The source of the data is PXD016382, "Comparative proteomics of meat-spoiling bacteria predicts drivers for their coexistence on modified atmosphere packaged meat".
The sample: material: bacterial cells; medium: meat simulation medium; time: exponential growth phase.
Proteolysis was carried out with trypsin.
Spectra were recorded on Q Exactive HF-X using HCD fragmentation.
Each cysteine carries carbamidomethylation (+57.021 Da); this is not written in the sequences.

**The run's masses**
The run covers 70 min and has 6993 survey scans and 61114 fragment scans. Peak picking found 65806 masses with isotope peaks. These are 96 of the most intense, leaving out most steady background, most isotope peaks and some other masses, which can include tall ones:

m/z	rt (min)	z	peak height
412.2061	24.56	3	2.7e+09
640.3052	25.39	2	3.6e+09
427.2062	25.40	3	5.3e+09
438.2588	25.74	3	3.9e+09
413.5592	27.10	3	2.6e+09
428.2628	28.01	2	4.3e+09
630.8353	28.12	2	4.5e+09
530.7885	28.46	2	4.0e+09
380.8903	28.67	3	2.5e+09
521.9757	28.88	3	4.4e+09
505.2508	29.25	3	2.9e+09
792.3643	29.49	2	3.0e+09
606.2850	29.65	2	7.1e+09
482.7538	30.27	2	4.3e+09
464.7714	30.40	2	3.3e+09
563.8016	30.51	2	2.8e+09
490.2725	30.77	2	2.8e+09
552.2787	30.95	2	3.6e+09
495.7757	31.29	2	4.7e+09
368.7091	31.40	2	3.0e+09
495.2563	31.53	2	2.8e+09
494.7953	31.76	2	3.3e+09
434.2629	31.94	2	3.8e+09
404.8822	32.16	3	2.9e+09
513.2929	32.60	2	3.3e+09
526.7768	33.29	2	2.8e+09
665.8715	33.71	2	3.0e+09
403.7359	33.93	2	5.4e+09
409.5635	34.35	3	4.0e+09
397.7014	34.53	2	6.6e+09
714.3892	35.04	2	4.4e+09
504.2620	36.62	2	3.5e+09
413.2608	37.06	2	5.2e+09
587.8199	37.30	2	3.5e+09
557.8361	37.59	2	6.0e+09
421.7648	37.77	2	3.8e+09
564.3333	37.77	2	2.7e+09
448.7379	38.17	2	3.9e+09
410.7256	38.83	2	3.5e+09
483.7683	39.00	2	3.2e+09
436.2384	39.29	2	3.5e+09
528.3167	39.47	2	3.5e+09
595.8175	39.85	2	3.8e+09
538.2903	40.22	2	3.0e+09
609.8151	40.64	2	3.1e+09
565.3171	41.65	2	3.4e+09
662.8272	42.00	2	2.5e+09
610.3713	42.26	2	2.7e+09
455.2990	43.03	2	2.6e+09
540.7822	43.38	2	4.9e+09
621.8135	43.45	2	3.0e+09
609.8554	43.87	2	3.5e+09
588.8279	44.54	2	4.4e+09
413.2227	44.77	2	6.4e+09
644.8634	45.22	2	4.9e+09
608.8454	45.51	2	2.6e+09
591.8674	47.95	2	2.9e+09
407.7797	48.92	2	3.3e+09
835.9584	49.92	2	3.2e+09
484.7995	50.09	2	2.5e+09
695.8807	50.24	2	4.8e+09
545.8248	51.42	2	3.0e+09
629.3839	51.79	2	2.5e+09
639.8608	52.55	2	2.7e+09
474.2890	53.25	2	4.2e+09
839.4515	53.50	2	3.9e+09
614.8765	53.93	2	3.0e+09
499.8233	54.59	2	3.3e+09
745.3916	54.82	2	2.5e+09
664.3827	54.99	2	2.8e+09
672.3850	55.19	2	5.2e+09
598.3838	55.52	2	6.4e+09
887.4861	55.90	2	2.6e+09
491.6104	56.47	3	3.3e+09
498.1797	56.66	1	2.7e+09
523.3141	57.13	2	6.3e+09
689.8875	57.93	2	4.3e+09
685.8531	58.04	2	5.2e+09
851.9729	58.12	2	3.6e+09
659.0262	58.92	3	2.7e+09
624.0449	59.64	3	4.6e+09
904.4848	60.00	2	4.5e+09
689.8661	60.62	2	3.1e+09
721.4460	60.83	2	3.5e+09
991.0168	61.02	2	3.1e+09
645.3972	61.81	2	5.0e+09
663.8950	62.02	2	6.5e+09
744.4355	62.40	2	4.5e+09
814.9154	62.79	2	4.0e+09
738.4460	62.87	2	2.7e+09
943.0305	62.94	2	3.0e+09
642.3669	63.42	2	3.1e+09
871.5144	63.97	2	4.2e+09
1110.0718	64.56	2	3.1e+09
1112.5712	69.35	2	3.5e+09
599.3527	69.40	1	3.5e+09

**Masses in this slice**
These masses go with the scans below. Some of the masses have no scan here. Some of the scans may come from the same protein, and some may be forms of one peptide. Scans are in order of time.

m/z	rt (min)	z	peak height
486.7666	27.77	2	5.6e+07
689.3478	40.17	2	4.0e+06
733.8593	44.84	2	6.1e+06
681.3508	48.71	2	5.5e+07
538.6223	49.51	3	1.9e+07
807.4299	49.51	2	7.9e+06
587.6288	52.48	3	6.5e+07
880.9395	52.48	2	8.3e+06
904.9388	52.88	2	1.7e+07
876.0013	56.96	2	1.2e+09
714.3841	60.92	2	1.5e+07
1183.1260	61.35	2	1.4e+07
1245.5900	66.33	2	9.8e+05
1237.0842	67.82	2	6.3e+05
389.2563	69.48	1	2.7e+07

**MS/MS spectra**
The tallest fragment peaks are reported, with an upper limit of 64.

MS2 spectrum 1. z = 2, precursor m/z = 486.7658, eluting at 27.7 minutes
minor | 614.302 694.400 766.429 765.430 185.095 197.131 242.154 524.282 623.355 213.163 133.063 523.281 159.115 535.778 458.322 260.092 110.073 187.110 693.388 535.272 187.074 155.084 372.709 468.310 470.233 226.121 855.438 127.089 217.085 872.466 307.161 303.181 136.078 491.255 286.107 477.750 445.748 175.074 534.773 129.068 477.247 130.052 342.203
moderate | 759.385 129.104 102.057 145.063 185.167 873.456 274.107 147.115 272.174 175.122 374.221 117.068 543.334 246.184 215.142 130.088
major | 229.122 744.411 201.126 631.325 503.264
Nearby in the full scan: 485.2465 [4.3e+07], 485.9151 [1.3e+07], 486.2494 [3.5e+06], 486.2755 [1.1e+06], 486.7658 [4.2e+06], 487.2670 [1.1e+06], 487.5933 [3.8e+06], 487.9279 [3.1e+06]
Likeliest peptide: VEIQEAQR (99%)
From: GTP pyrophosphokinase family protein (MX635_13590, A0AAW8RCP6)
Annotated peaks: {"imm(E)": 102.057, "y(1)": 175.122, "a(2)": 201.126, "b(2)": 229.122, "IQ internal": 242.154, "y(2)": 303.181, "y(5)-H2O++": 307.161, "y(6)++": 372.709, "y(3)": 374.221, "y(4)": 503.264, "y(5)-NH3": 614.302, "y(5)": 631.325, "y(6)": 744.411, "y(7)-H2O": 855.438, "y(7)": 873.456}

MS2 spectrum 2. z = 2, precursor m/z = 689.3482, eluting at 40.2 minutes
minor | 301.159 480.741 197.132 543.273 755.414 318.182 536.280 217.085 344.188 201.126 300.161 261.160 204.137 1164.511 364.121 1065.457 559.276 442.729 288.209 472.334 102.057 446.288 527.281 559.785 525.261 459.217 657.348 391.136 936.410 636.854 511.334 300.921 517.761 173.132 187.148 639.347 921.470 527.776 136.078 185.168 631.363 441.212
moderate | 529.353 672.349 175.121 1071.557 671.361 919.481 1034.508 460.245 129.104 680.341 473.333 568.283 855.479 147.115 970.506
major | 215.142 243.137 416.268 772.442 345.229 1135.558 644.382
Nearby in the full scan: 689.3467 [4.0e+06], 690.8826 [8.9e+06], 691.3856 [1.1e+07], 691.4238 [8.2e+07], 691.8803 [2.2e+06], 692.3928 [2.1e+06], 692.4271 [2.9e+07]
Likeliest peptide: LETDM[+15.9949]QDIAGLR (99%)
From: GTP pyrophosphokinase family protein (MX635_13590, A0AAW8RCP6)
Annotated peaks: {"imm(E)": 102.057, "y(1)": 175.121, "a(2)": 215.142, "TD internal": 217.085, "b(2)": 243.137, "y(2)": 288.209, "DIA internal": 300.161, "b(3)": 344.188, "y(3)": 345.229, "TDM[+15.9949] internal": 364.121, "DM[+15.9949]Q internal": 391.136, "y(4)": 416.268, "b(4)": 459.217, "y(8)++": 460.245, "y(9)++": 517.761, "y(5)": 529.353, "y(10)-CH4SO++": 536.280, "y(10)-H2O++": 559.276, "y(10)++": 568.283, "y(6)": 644.382, "parent-CH4SO++": 657.348, "parent-H2O++": 680.341, "y(7)-NH3": 755.414, "y(7)": 772.442, "y(8)-CH4SO": 855.479, "y(8)": 919.481, "y(9)-CH4SO": 970.506, "y(9)": 1034.508, "y(10)-CH4SO": 1071.557, "y(10)": 1135.558}

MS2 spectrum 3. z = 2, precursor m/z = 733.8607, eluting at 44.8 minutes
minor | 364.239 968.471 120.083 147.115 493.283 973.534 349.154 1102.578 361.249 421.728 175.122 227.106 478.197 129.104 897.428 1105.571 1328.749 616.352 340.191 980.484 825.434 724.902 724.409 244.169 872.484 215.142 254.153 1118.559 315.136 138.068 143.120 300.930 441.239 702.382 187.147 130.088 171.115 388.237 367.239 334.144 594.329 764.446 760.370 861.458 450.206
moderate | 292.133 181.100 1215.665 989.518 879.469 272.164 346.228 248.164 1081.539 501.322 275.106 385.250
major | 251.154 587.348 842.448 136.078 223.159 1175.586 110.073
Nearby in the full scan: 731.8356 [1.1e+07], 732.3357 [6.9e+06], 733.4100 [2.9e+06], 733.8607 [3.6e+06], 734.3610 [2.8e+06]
Likeliest peptide: YQGEFPEDINVR (99%)
From: GTP pyrophosphokinase family protein (MX635_13590, A0AAW8RCP6)
Annotated peaks: {"imm(F)": 120.083, "imm(Y)": 136.078, "y(1)": 175.122, "b(2)-NH3": 275.106, "b(2)": 292.133, "QGE internal": 315.136, "GEF internal": 334.144, "b(3)": 349.154, "y(3)": 388.237, "y(7)++": 421.728, "a(4)": 450.206, "b(4)": 478.197, "y(4)": 501.322, "y(5)": 616.352, "y(7)": 842.448, "y(8)": 989.518, "y(9)": 1118.559, "y(10)": 1175.586}
Probable co-eluting peptide: SALLIAHQDDINR/2 at m/z 733.40, with b(3) 272.164, b(4) 385.250, y(6) 760.370, y(7) 897.428, y(8) 968.471

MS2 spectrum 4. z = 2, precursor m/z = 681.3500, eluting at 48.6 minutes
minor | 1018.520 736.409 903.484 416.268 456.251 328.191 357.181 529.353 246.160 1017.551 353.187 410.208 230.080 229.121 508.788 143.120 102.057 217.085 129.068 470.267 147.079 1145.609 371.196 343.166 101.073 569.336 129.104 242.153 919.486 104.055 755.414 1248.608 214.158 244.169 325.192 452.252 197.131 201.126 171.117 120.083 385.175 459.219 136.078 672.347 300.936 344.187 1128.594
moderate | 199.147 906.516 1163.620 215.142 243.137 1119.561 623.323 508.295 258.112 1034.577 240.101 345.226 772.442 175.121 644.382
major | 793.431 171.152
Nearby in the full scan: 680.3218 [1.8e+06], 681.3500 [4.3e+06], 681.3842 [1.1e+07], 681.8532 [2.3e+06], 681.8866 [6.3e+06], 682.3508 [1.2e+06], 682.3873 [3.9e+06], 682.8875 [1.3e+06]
Compared with scan 2, this peptide measures about 16.00 Da lighter. The peaks in common include scan 2's b(3), b(4), y(1), y(3), y(4), y(5), y(6) and y(7). Moved by the same mass: that scan's y(8) to 903.484, y(9) to 1018.520, y(10) to 1119.561.
Likeliest peptide: LETDMQDIAGLR (99%)
From: GTP pyrophosphokinase family protein (MX635_13590, A0AAW8RCP6)
Annotated peaks: {"imm(Q)": 101.073, "imm(E)": 102.057, "imm(M)": 104.055, "y(1)": 175.121, "a(2)": 215.142, "IAG internal": 242.153, "b(2)": 243.137, "b(3)": 344.187, "y(3)": 345.226, "QDI internal": 357.181, "y(4)": 416.268, "b(4)": 459.219, "y(5)": 529.353, "y(6)": 644.382, "parent-H2O++": 672.347, "y(7)-NH3": 755.414, "y(7)": 772.442, "y(8)": 903.484, "y(9)": 1018.520, "y(10)": 1119.561, "y(11)": 1248.608}
Probable co-eluting peptide: VVEQLGLDYVAR/2 at m/z 681.39, with b(2) 199.147, y(2) 246.160, b(3) 328.191, b(4) 456.251, y(4) 508.295, b(5) 569.336, y(5) 623.323, y(6) 736.409, y(7) 793.431, y(8) 906.516, y(9) 1034.577, y(10) 1163.620

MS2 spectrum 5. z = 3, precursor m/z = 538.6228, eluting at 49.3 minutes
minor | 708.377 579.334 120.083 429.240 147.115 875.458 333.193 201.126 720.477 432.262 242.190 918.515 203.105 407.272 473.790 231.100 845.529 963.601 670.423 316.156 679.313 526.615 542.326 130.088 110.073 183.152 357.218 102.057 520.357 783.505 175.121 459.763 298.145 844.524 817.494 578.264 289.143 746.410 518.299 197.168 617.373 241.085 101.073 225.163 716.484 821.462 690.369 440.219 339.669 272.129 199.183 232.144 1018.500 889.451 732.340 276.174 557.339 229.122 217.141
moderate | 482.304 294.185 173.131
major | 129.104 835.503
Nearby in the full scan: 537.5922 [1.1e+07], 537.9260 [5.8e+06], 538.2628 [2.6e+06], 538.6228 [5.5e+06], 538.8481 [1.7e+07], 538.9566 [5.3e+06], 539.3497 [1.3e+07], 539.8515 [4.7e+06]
Likeliest peptide: QESLHTPIEFVTGR (99%)
From: GTP pyrophosphokinase family protein (MX635_13590, A0AAW8RCP6)
Annotated peaks: {"a(1)": 101.073, "imm(E)": 102.057, "imm(H)": 110.073, "imm(F)": 120.083, "y(1)": 175.121, "y(2)": 232.144, "b(2)-NH3": 241.085, "b(5)-H2O++": 289.143, "b(5)++": 298.145, "y(3)": 333.193, "b(6)-H2O++": 339.669, "y(4)": 432.262, "b(4)-H2O": 440.219, "y(8)++": 459.763, "b(5)-NH3": 578.264, "y(5)": 579.334, "b(6)-NH3": 679.313, "y(6)-H2O": 690.369, "y(6)": 708.377, "y(7)": 821.462, "b(8)-NH3": 889.451, "y(8)": 918.515, "b(9)-NH3": 1018.500}

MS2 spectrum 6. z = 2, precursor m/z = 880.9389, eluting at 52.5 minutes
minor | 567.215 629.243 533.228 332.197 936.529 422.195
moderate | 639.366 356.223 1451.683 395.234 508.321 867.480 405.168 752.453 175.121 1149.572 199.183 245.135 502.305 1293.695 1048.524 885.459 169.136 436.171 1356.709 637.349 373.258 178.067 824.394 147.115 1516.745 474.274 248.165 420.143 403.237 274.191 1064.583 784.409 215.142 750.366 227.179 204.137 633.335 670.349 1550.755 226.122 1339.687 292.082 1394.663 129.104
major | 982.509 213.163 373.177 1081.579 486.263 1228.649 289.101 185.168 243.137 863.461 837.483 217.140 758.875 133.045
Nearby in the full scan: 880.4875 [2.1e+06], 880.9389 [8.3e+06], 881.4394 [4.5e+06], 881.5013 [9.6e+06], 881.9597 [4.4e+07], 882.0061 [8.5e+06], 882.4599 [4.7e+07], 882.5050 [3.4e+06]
Likeliest peptide: IMCQFVDDIHEVVR (99%)
From: GTP pyrophosphokinase family protein (MX635_13590, A0AAW8RCP6)
Annotated peaks: {"imm(C(cam))": 133.045, "y(1)": 175.121, "a(2)": 217.140, "b(2)": 245.135, "y(2)": 274.191, "y(3)": 373.258, "b(3)": 405.168, "MCQ internal": 420.143, "CQF internal": 436.171, "y(4)": 502.305, "b(4)": 533.228, "MCQF internal": 567.215, "y(5)": 639.366, "y(11)-NH3++": 670.349, "y(12)-NH3++": 750.366, "y(6)": 752.453, "y(12)++": 758.875, "y(13)++": 824.394, "y(7)": 867.480, "y(8)": 982.509, "y(9)": 1081.579, "y(10)": 1228.649, "y(11)-NH3": 1339.687, "y(11)": 1356.709, "y(12)": 1516.745}

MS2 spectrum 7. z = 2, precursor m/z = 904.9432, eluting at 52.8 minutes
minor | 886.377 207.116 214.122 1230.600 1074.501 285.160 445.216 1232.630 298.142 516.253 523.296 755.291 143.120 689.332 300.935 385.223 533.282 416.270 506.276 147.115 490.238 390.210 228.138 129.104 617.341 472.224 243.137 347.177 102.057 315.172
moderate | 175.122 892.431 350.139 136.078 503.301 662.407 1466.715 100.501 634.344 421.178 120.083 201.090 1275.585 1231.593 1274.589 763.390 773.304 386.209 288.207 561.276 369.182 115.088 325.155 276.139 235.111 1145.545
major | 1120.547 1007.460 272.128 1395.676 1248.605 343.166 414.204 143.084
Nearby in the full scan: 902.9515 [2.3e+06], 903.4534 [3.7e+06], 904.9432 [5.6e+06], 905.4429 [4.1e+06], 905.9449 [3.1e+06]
Likeliest peptide: AAEAAFQLDEEMSQIR (99%)
From: GTP pyrophosphokinase family protein (MX635_13590, A0AAW8RCP6)
Annotated peaks: {"imm(E)": 102.057, "a(2)": 115.088, "imm(F)": 120.083, "b(2)": 143.084, "y(1)": 175.122, "AE internal": 201.090, "b(3)": 272.128, "FQ internal": 276.139, "y(2)": 288.207, "a(4)": 315.172, "b(4)-H2O": 325.155, "b(4)": 343.166, "AFQ internal": 347.177, "a(5)": 386.209, "b(5)": 414.204, "y(3)": 416.270, "y(4)": 503.301, "a(6)": 533.282, "b(6)": 561.276, "y(5)": 634.344, "b(7)": 689.332, "y(6)": 763.390, "y(7)": 892.431, "y(8)": 1007.460, "y(9)": 1120.547, "y(10)-H2O": 1230.600, "y(10)": 1248.605, "y(11)": 1395.676, "y(12)": 1466.715}

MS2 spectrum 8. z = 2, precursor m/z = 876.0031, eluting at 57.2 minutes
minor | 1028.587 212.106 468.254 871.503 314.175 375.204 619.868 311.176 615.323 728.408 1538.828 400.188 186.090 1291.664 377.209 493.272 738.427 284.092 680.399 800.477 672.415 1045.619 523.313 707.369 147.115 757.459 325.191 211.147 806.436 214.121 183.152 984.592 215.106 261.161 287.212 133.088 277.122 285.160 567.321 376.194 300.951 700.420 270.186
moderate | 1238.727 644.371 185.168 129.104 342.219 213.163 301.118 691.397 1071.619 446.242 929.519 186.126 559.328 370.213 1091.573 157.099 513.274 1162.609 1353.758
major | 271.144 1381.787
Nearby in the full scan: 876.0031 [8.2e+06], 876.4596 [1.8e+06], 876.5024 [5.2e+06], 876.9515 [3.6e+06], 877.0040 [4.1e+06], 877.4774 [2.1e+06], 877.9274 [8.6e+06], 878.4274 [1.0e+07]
Likeliest peptide: LVGQDPIVEQILANNK (99%)
From: Methyltransferase (CKN69_02120, A0A2R8A1X5)
Annotated peaks: {"y(1)-H2O": 129.104, "y(1)": 147.115, "a(2)": 185.168, "b(2)": 213.163, "y(2)": 261.161, "b(3)": 270.186, "VGQ internal": 285.160, "GQD internal": 301.118, "y(3)": 375.204, "VGQD internal": 400.188, "y(4)": 446.242, "b(5)": 513.274, "y(5)": 559.328, "PIVEQ internal": 567.321, "y(11)++": 619.868, "y(6)": 672.415, "y(7)": 800.477, "y(8)": 929.519, "y(9)": 1028.587, "y(11)": 1238.727, "y(12)": 1353.758, "y(14)": 1538.828}
Probable co-eluting peptide: GVNVPNVSINLPGITEK/2 at m/z 876.00, with b(2) 157.099, b(3) 271.144, b(4) 370.213, y(3) 377.209, y(6) 644.371, y(7) 757.459, y(8) 871.503, y(9) 984.592, y(10) 1071.619, y(13) 1381.787

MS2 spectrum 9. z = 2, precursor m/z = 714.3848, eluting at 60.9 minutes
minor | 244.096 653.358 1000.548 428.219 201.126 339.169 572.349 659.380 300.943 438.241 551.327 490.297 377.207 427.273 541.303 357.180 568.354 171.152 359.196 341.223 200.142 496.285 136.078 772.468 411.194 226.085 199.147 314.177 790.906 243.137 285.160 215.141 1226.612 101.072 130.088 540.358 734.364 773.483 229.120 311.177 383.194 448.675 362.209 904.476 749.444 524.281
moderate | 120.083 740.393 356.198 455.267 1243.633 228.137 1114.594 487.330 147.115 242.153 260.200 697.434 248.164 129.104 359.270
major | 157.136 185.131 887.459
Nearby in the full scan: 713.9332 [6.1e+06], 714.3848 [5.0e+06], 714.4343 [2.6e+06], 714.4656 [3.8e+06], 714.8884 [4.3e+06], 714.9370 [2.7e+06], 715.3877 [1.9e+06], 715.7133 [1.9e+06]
Likeliest peptide: ENLALTYYLEAK (85%) or something unlisted (15%)
From: 5-methyltetrahydropteroyltriglutamate--homocysteine methyltransferase (metE, A0AAW9K8C3)
Annotated peaks: {"y(1)-H2O": 129.104, "y(1)-NH3": 130.088, "imm(Y)": 136.078, "y(1)": 147.115, "y(2)-H2O": 200.142, "y(2)-NH3": 201.126, "b(2)-H2O": 226.085, "b(2)": 244.096, "LEA internal": 314.177, "b(3)-H2O": 339.169, "b(3)": 357.180, "b(4)-NH3": 411.194, "b(4)": 428.219, "b(5)-NH3": 524.281, "b(5)": 541.303, "y(7)": 887.459, "y(8)": 1000.548}

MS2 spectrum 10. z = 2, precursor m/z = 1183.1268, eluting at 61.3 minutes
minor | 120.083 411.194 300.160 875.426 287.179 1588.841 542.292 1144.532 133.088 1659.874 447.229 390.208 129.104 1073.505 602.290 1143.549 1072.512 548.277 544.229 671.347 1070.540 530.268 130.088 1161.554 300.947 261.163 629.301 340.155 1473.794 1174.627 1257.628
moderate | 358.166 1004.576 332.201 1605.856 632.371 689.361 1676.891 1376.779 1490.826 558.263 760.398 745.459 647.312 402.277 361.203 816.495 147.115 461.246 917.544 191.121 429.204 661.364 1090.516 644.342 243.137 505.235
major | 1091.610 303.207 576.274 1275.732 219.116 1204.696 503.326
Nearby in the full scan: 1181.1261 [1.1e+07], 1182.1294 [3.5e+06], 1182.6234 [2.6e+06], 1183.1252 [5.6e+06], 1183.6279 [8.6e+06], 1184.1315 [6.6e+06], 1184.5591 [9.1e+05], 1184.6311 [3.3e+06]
Likeliest peptide: AFIEDLADNTALSSTALETVGVK (99%)
From: Methyltransferase (CKN69_02120, A0A2R8A1X5)
Annotated peaks: {"imm(F)": 120.083, "y(1)-H2O": 129.104, "y(1)-NH3": 130.088, "y(1)": 147.115, "a(2)": 191.121, "b(2)": 219.116, "IE internal": 243.137, "FI internal": 261.163, "DLA internal": 300.160, "y(3)": 303.207, "b(3)": 332.201, "IED-H2O internal": 340.155, "IED internal": 358.166, "FIE internal": 390.208, "y(4)": 402.277, "EDLA internal": 429.204, "b(4)": 461.246, "y(5)": 503.326, "FIED internal": 505.235, "a(5)": 548.277, "b(5)-H2O": 558.263, "b(5)": 576.274, "y(6)": 632.371, "a(6)": 661.364, "b(6)-H2O": 671.347, "b(6)": 689.361, "y(7)": 745.459, "b(7)": 760.398, "y(8)": 816.495, "b(8)": 875.426, "y(9)": 917.544, "y(10)": 1004.576, "b(10)-H2O": 1072.512, "b(10)-H2O M+1": 1073.505, "b(10)": 1090.516, "y(11)": 1091.610, "b(11)-H2O": 1143.549, "b(11)-NH3": 1144.532, "b(11)": 1161.554, "y(12)": 1204.696, "b(12)-NH3": 1257.628, "y(13)": 1275.732, "y(14)": 1376.779, "y(15)-NH3": 1473.794, "y(15)": 1490.826, "y(16)-NH3": 1588.841, "y(16)": 1605.856, "y(17)-NH3": 1659.874, "y(17)": 1676.891}

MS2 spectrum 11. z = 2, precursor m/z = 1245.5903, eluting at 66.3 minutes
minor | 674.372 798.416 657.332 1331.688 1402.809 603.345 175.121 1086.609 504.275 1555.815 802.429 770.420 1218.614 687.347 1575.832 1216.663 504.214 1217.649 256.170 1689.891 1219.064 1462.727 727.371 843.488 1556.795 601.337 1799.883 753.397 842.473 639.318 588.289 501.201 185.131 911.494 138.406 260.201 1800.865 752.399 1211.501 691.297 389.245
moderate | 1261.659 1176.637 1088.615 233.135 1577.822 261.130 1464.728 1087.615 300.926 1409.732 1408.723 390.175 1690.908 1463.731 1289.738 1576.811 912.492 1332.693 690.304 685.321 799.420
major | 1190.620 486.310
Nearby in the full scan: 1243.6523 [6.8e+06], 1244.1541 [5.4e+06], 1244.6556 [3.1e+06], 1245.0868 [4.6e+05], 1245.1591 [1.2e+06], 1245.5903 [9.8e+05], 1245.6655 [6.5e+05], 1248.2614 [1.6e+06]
Likeliest peptide: M[+15.9949]IENWDEFFAPYQQAVDELK as its M+1 isotope (99%)
From: GTP pyrophosphokinase family protein (MX635_13590, A0AAW8RCP6)
Annotated peaks: {"a(2)": 233.135, "y(2)": 260.201, "b(2)": 261.130, "y(3)": 389.245, "b(3)": 390.175, "b(4)": 504.214, "y(4)": 504.275, "PYQQA internal": 588.289, "y(5)": 603.345, "y(6)": 674.372, "b(5)": 690.304, "y(7)": 802.429, "y(8)-H2O": 912.492, "y(10)": 1190.620, "b(9)-NH3": 1211.501, "y(11)": 1261.659, "y(12)": 1408.723, "y(12) M+1": 1409.732, "y(13)": 1555.815, "y(15)": 1799.883}

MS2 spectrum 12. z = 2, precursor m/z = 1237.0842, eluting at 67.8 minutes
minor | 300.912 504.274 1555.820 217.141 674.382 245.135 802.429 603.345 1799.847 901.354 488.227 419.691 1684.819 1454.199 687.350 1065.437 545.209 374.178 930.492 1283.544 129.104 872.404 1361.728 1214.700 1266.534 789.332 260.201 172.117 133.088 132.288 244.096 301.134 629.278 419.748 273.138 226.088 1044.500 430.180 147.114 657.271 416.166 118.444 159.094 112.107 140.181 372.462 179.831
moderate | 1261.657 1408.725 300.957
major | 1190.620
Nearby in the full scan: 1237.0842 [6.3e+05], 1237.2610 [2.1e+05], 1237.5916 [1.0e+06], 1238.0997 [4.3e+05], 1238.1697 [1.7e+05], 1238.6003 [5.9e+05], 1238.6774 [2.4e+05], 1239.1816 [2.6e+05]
Likeliest peptide: MIENWDEFFAPYQQAVDELK (90%)
From: GTP pyrophosphokinase family protein (MX635_13590, A0AAW8RCP6)
Annotated peaks: {"y(1)-H2O": 129.104, "y(1)": 147.114, "imm(W)": 159.094, "a(2)": 217.141, "EN internal": 244.096, "b(2)": 245.135, "y(2)": 260.201, "NW-CO internal": 273.138, "NW internal": 301.134, "b(3)": 374.178, "b(4)": 488.227, "y(4)": 504.274, "y(5)": 603.345, "b(5)-NH3": 657.271, "y(6)": 674.382, "PYQQAV internal": 687.350, "b(6)": 789.332, "y(7)": 802.429, "b(7)-NH3": 901.354, "y(8)": 930.492, "b(8)": 1065.437, "y(10)": 1190.620, "y(11)": 1261.657, "b(10)-NH3": 1266.534, "b(10)": 1283.544, "y(12)": 1408.725, "y(13)": 1555.820, "y(14)": 1684.819, "y(15)": 1799.847}

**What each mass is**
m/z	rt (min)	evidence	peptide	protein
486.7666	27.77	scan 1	VEIQEAQR	GTP pyrophosphokinase family protein (A0AAW8RCP6)
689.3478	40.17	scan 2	LETDM[+15.9949]QDIAGLR	GTP pyrophosphokinase family protein (A0AAW8RCP6)
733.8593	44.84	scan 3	YQGEFPEDINVR	GTP pyrophosphokinase family protein (A0AAW8RCP6)
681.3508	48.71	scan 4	LETDMQDIAGLR	GTP pyrophosphokinase family protein (A0AAW8RCP6)
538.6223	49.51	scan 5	QESLHTPIEFVTGR	GTP pyrophosphokinase family protein (A0AAW8RCP6)
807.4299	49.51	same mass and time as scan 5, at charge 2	QESLHTPIEFVTGR	GTP pyrophosphokinase family protein (A0AAW8RCP6)
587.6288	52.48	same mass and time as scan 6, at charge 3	IMCQFVDDIHEVVR	GTP pyrophosphokinase family protein (A0AAW8RCP6)
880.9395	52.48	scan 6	IMCQFVDDIHEVVR	GTP pyrophosphokinase family protein (A0AAW8RCP6)
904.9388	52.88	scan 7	AAEAAFQLDEEMSQIR	GTP pyrophosphokinase family protein (A0AAW8RCP6)
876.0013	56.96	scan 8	LVGQDPIVEQILANNK	Methyltransferase (A0A2R8A1X5)
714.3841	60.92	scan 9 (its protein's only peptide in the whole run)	ENLALTYYLEAK	metE (rests on one peptide)
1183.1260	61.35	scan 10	AFIEDLADNTALSSTALETVGVK	Methyltransferase (A0A2R8A1X5)
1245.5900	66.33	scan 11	M[+15.9949]IENWDEFFAPYQQAVDELK as its M+1 isotope	GTP pyrophosphokinase family protein (A0AAW8RCP6)
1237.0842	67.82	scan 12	MIENWDEFFAPYQQAVDELK	GTP pyrophosphokinase family protein (A0AAW8RCP6)
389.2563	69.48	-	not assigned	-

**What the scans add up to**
- Scans 1, 2, 3, 4, 5, 6, 7, 11 and 12: 7 peptides of GTP pyrophosphokinase family protein (MX635_13590, A0AAW8RCP6). These scans cover residues 1-20, 32-45, 66-91, 161-172 and 176-199 of its 214 residues.
- Scans 8 and 10: 2 peptides of Methyltransferase (CKN69_02120, A0A2R8A1X5). These scans cover residues 16-31 and 187-209 of its 221 residues.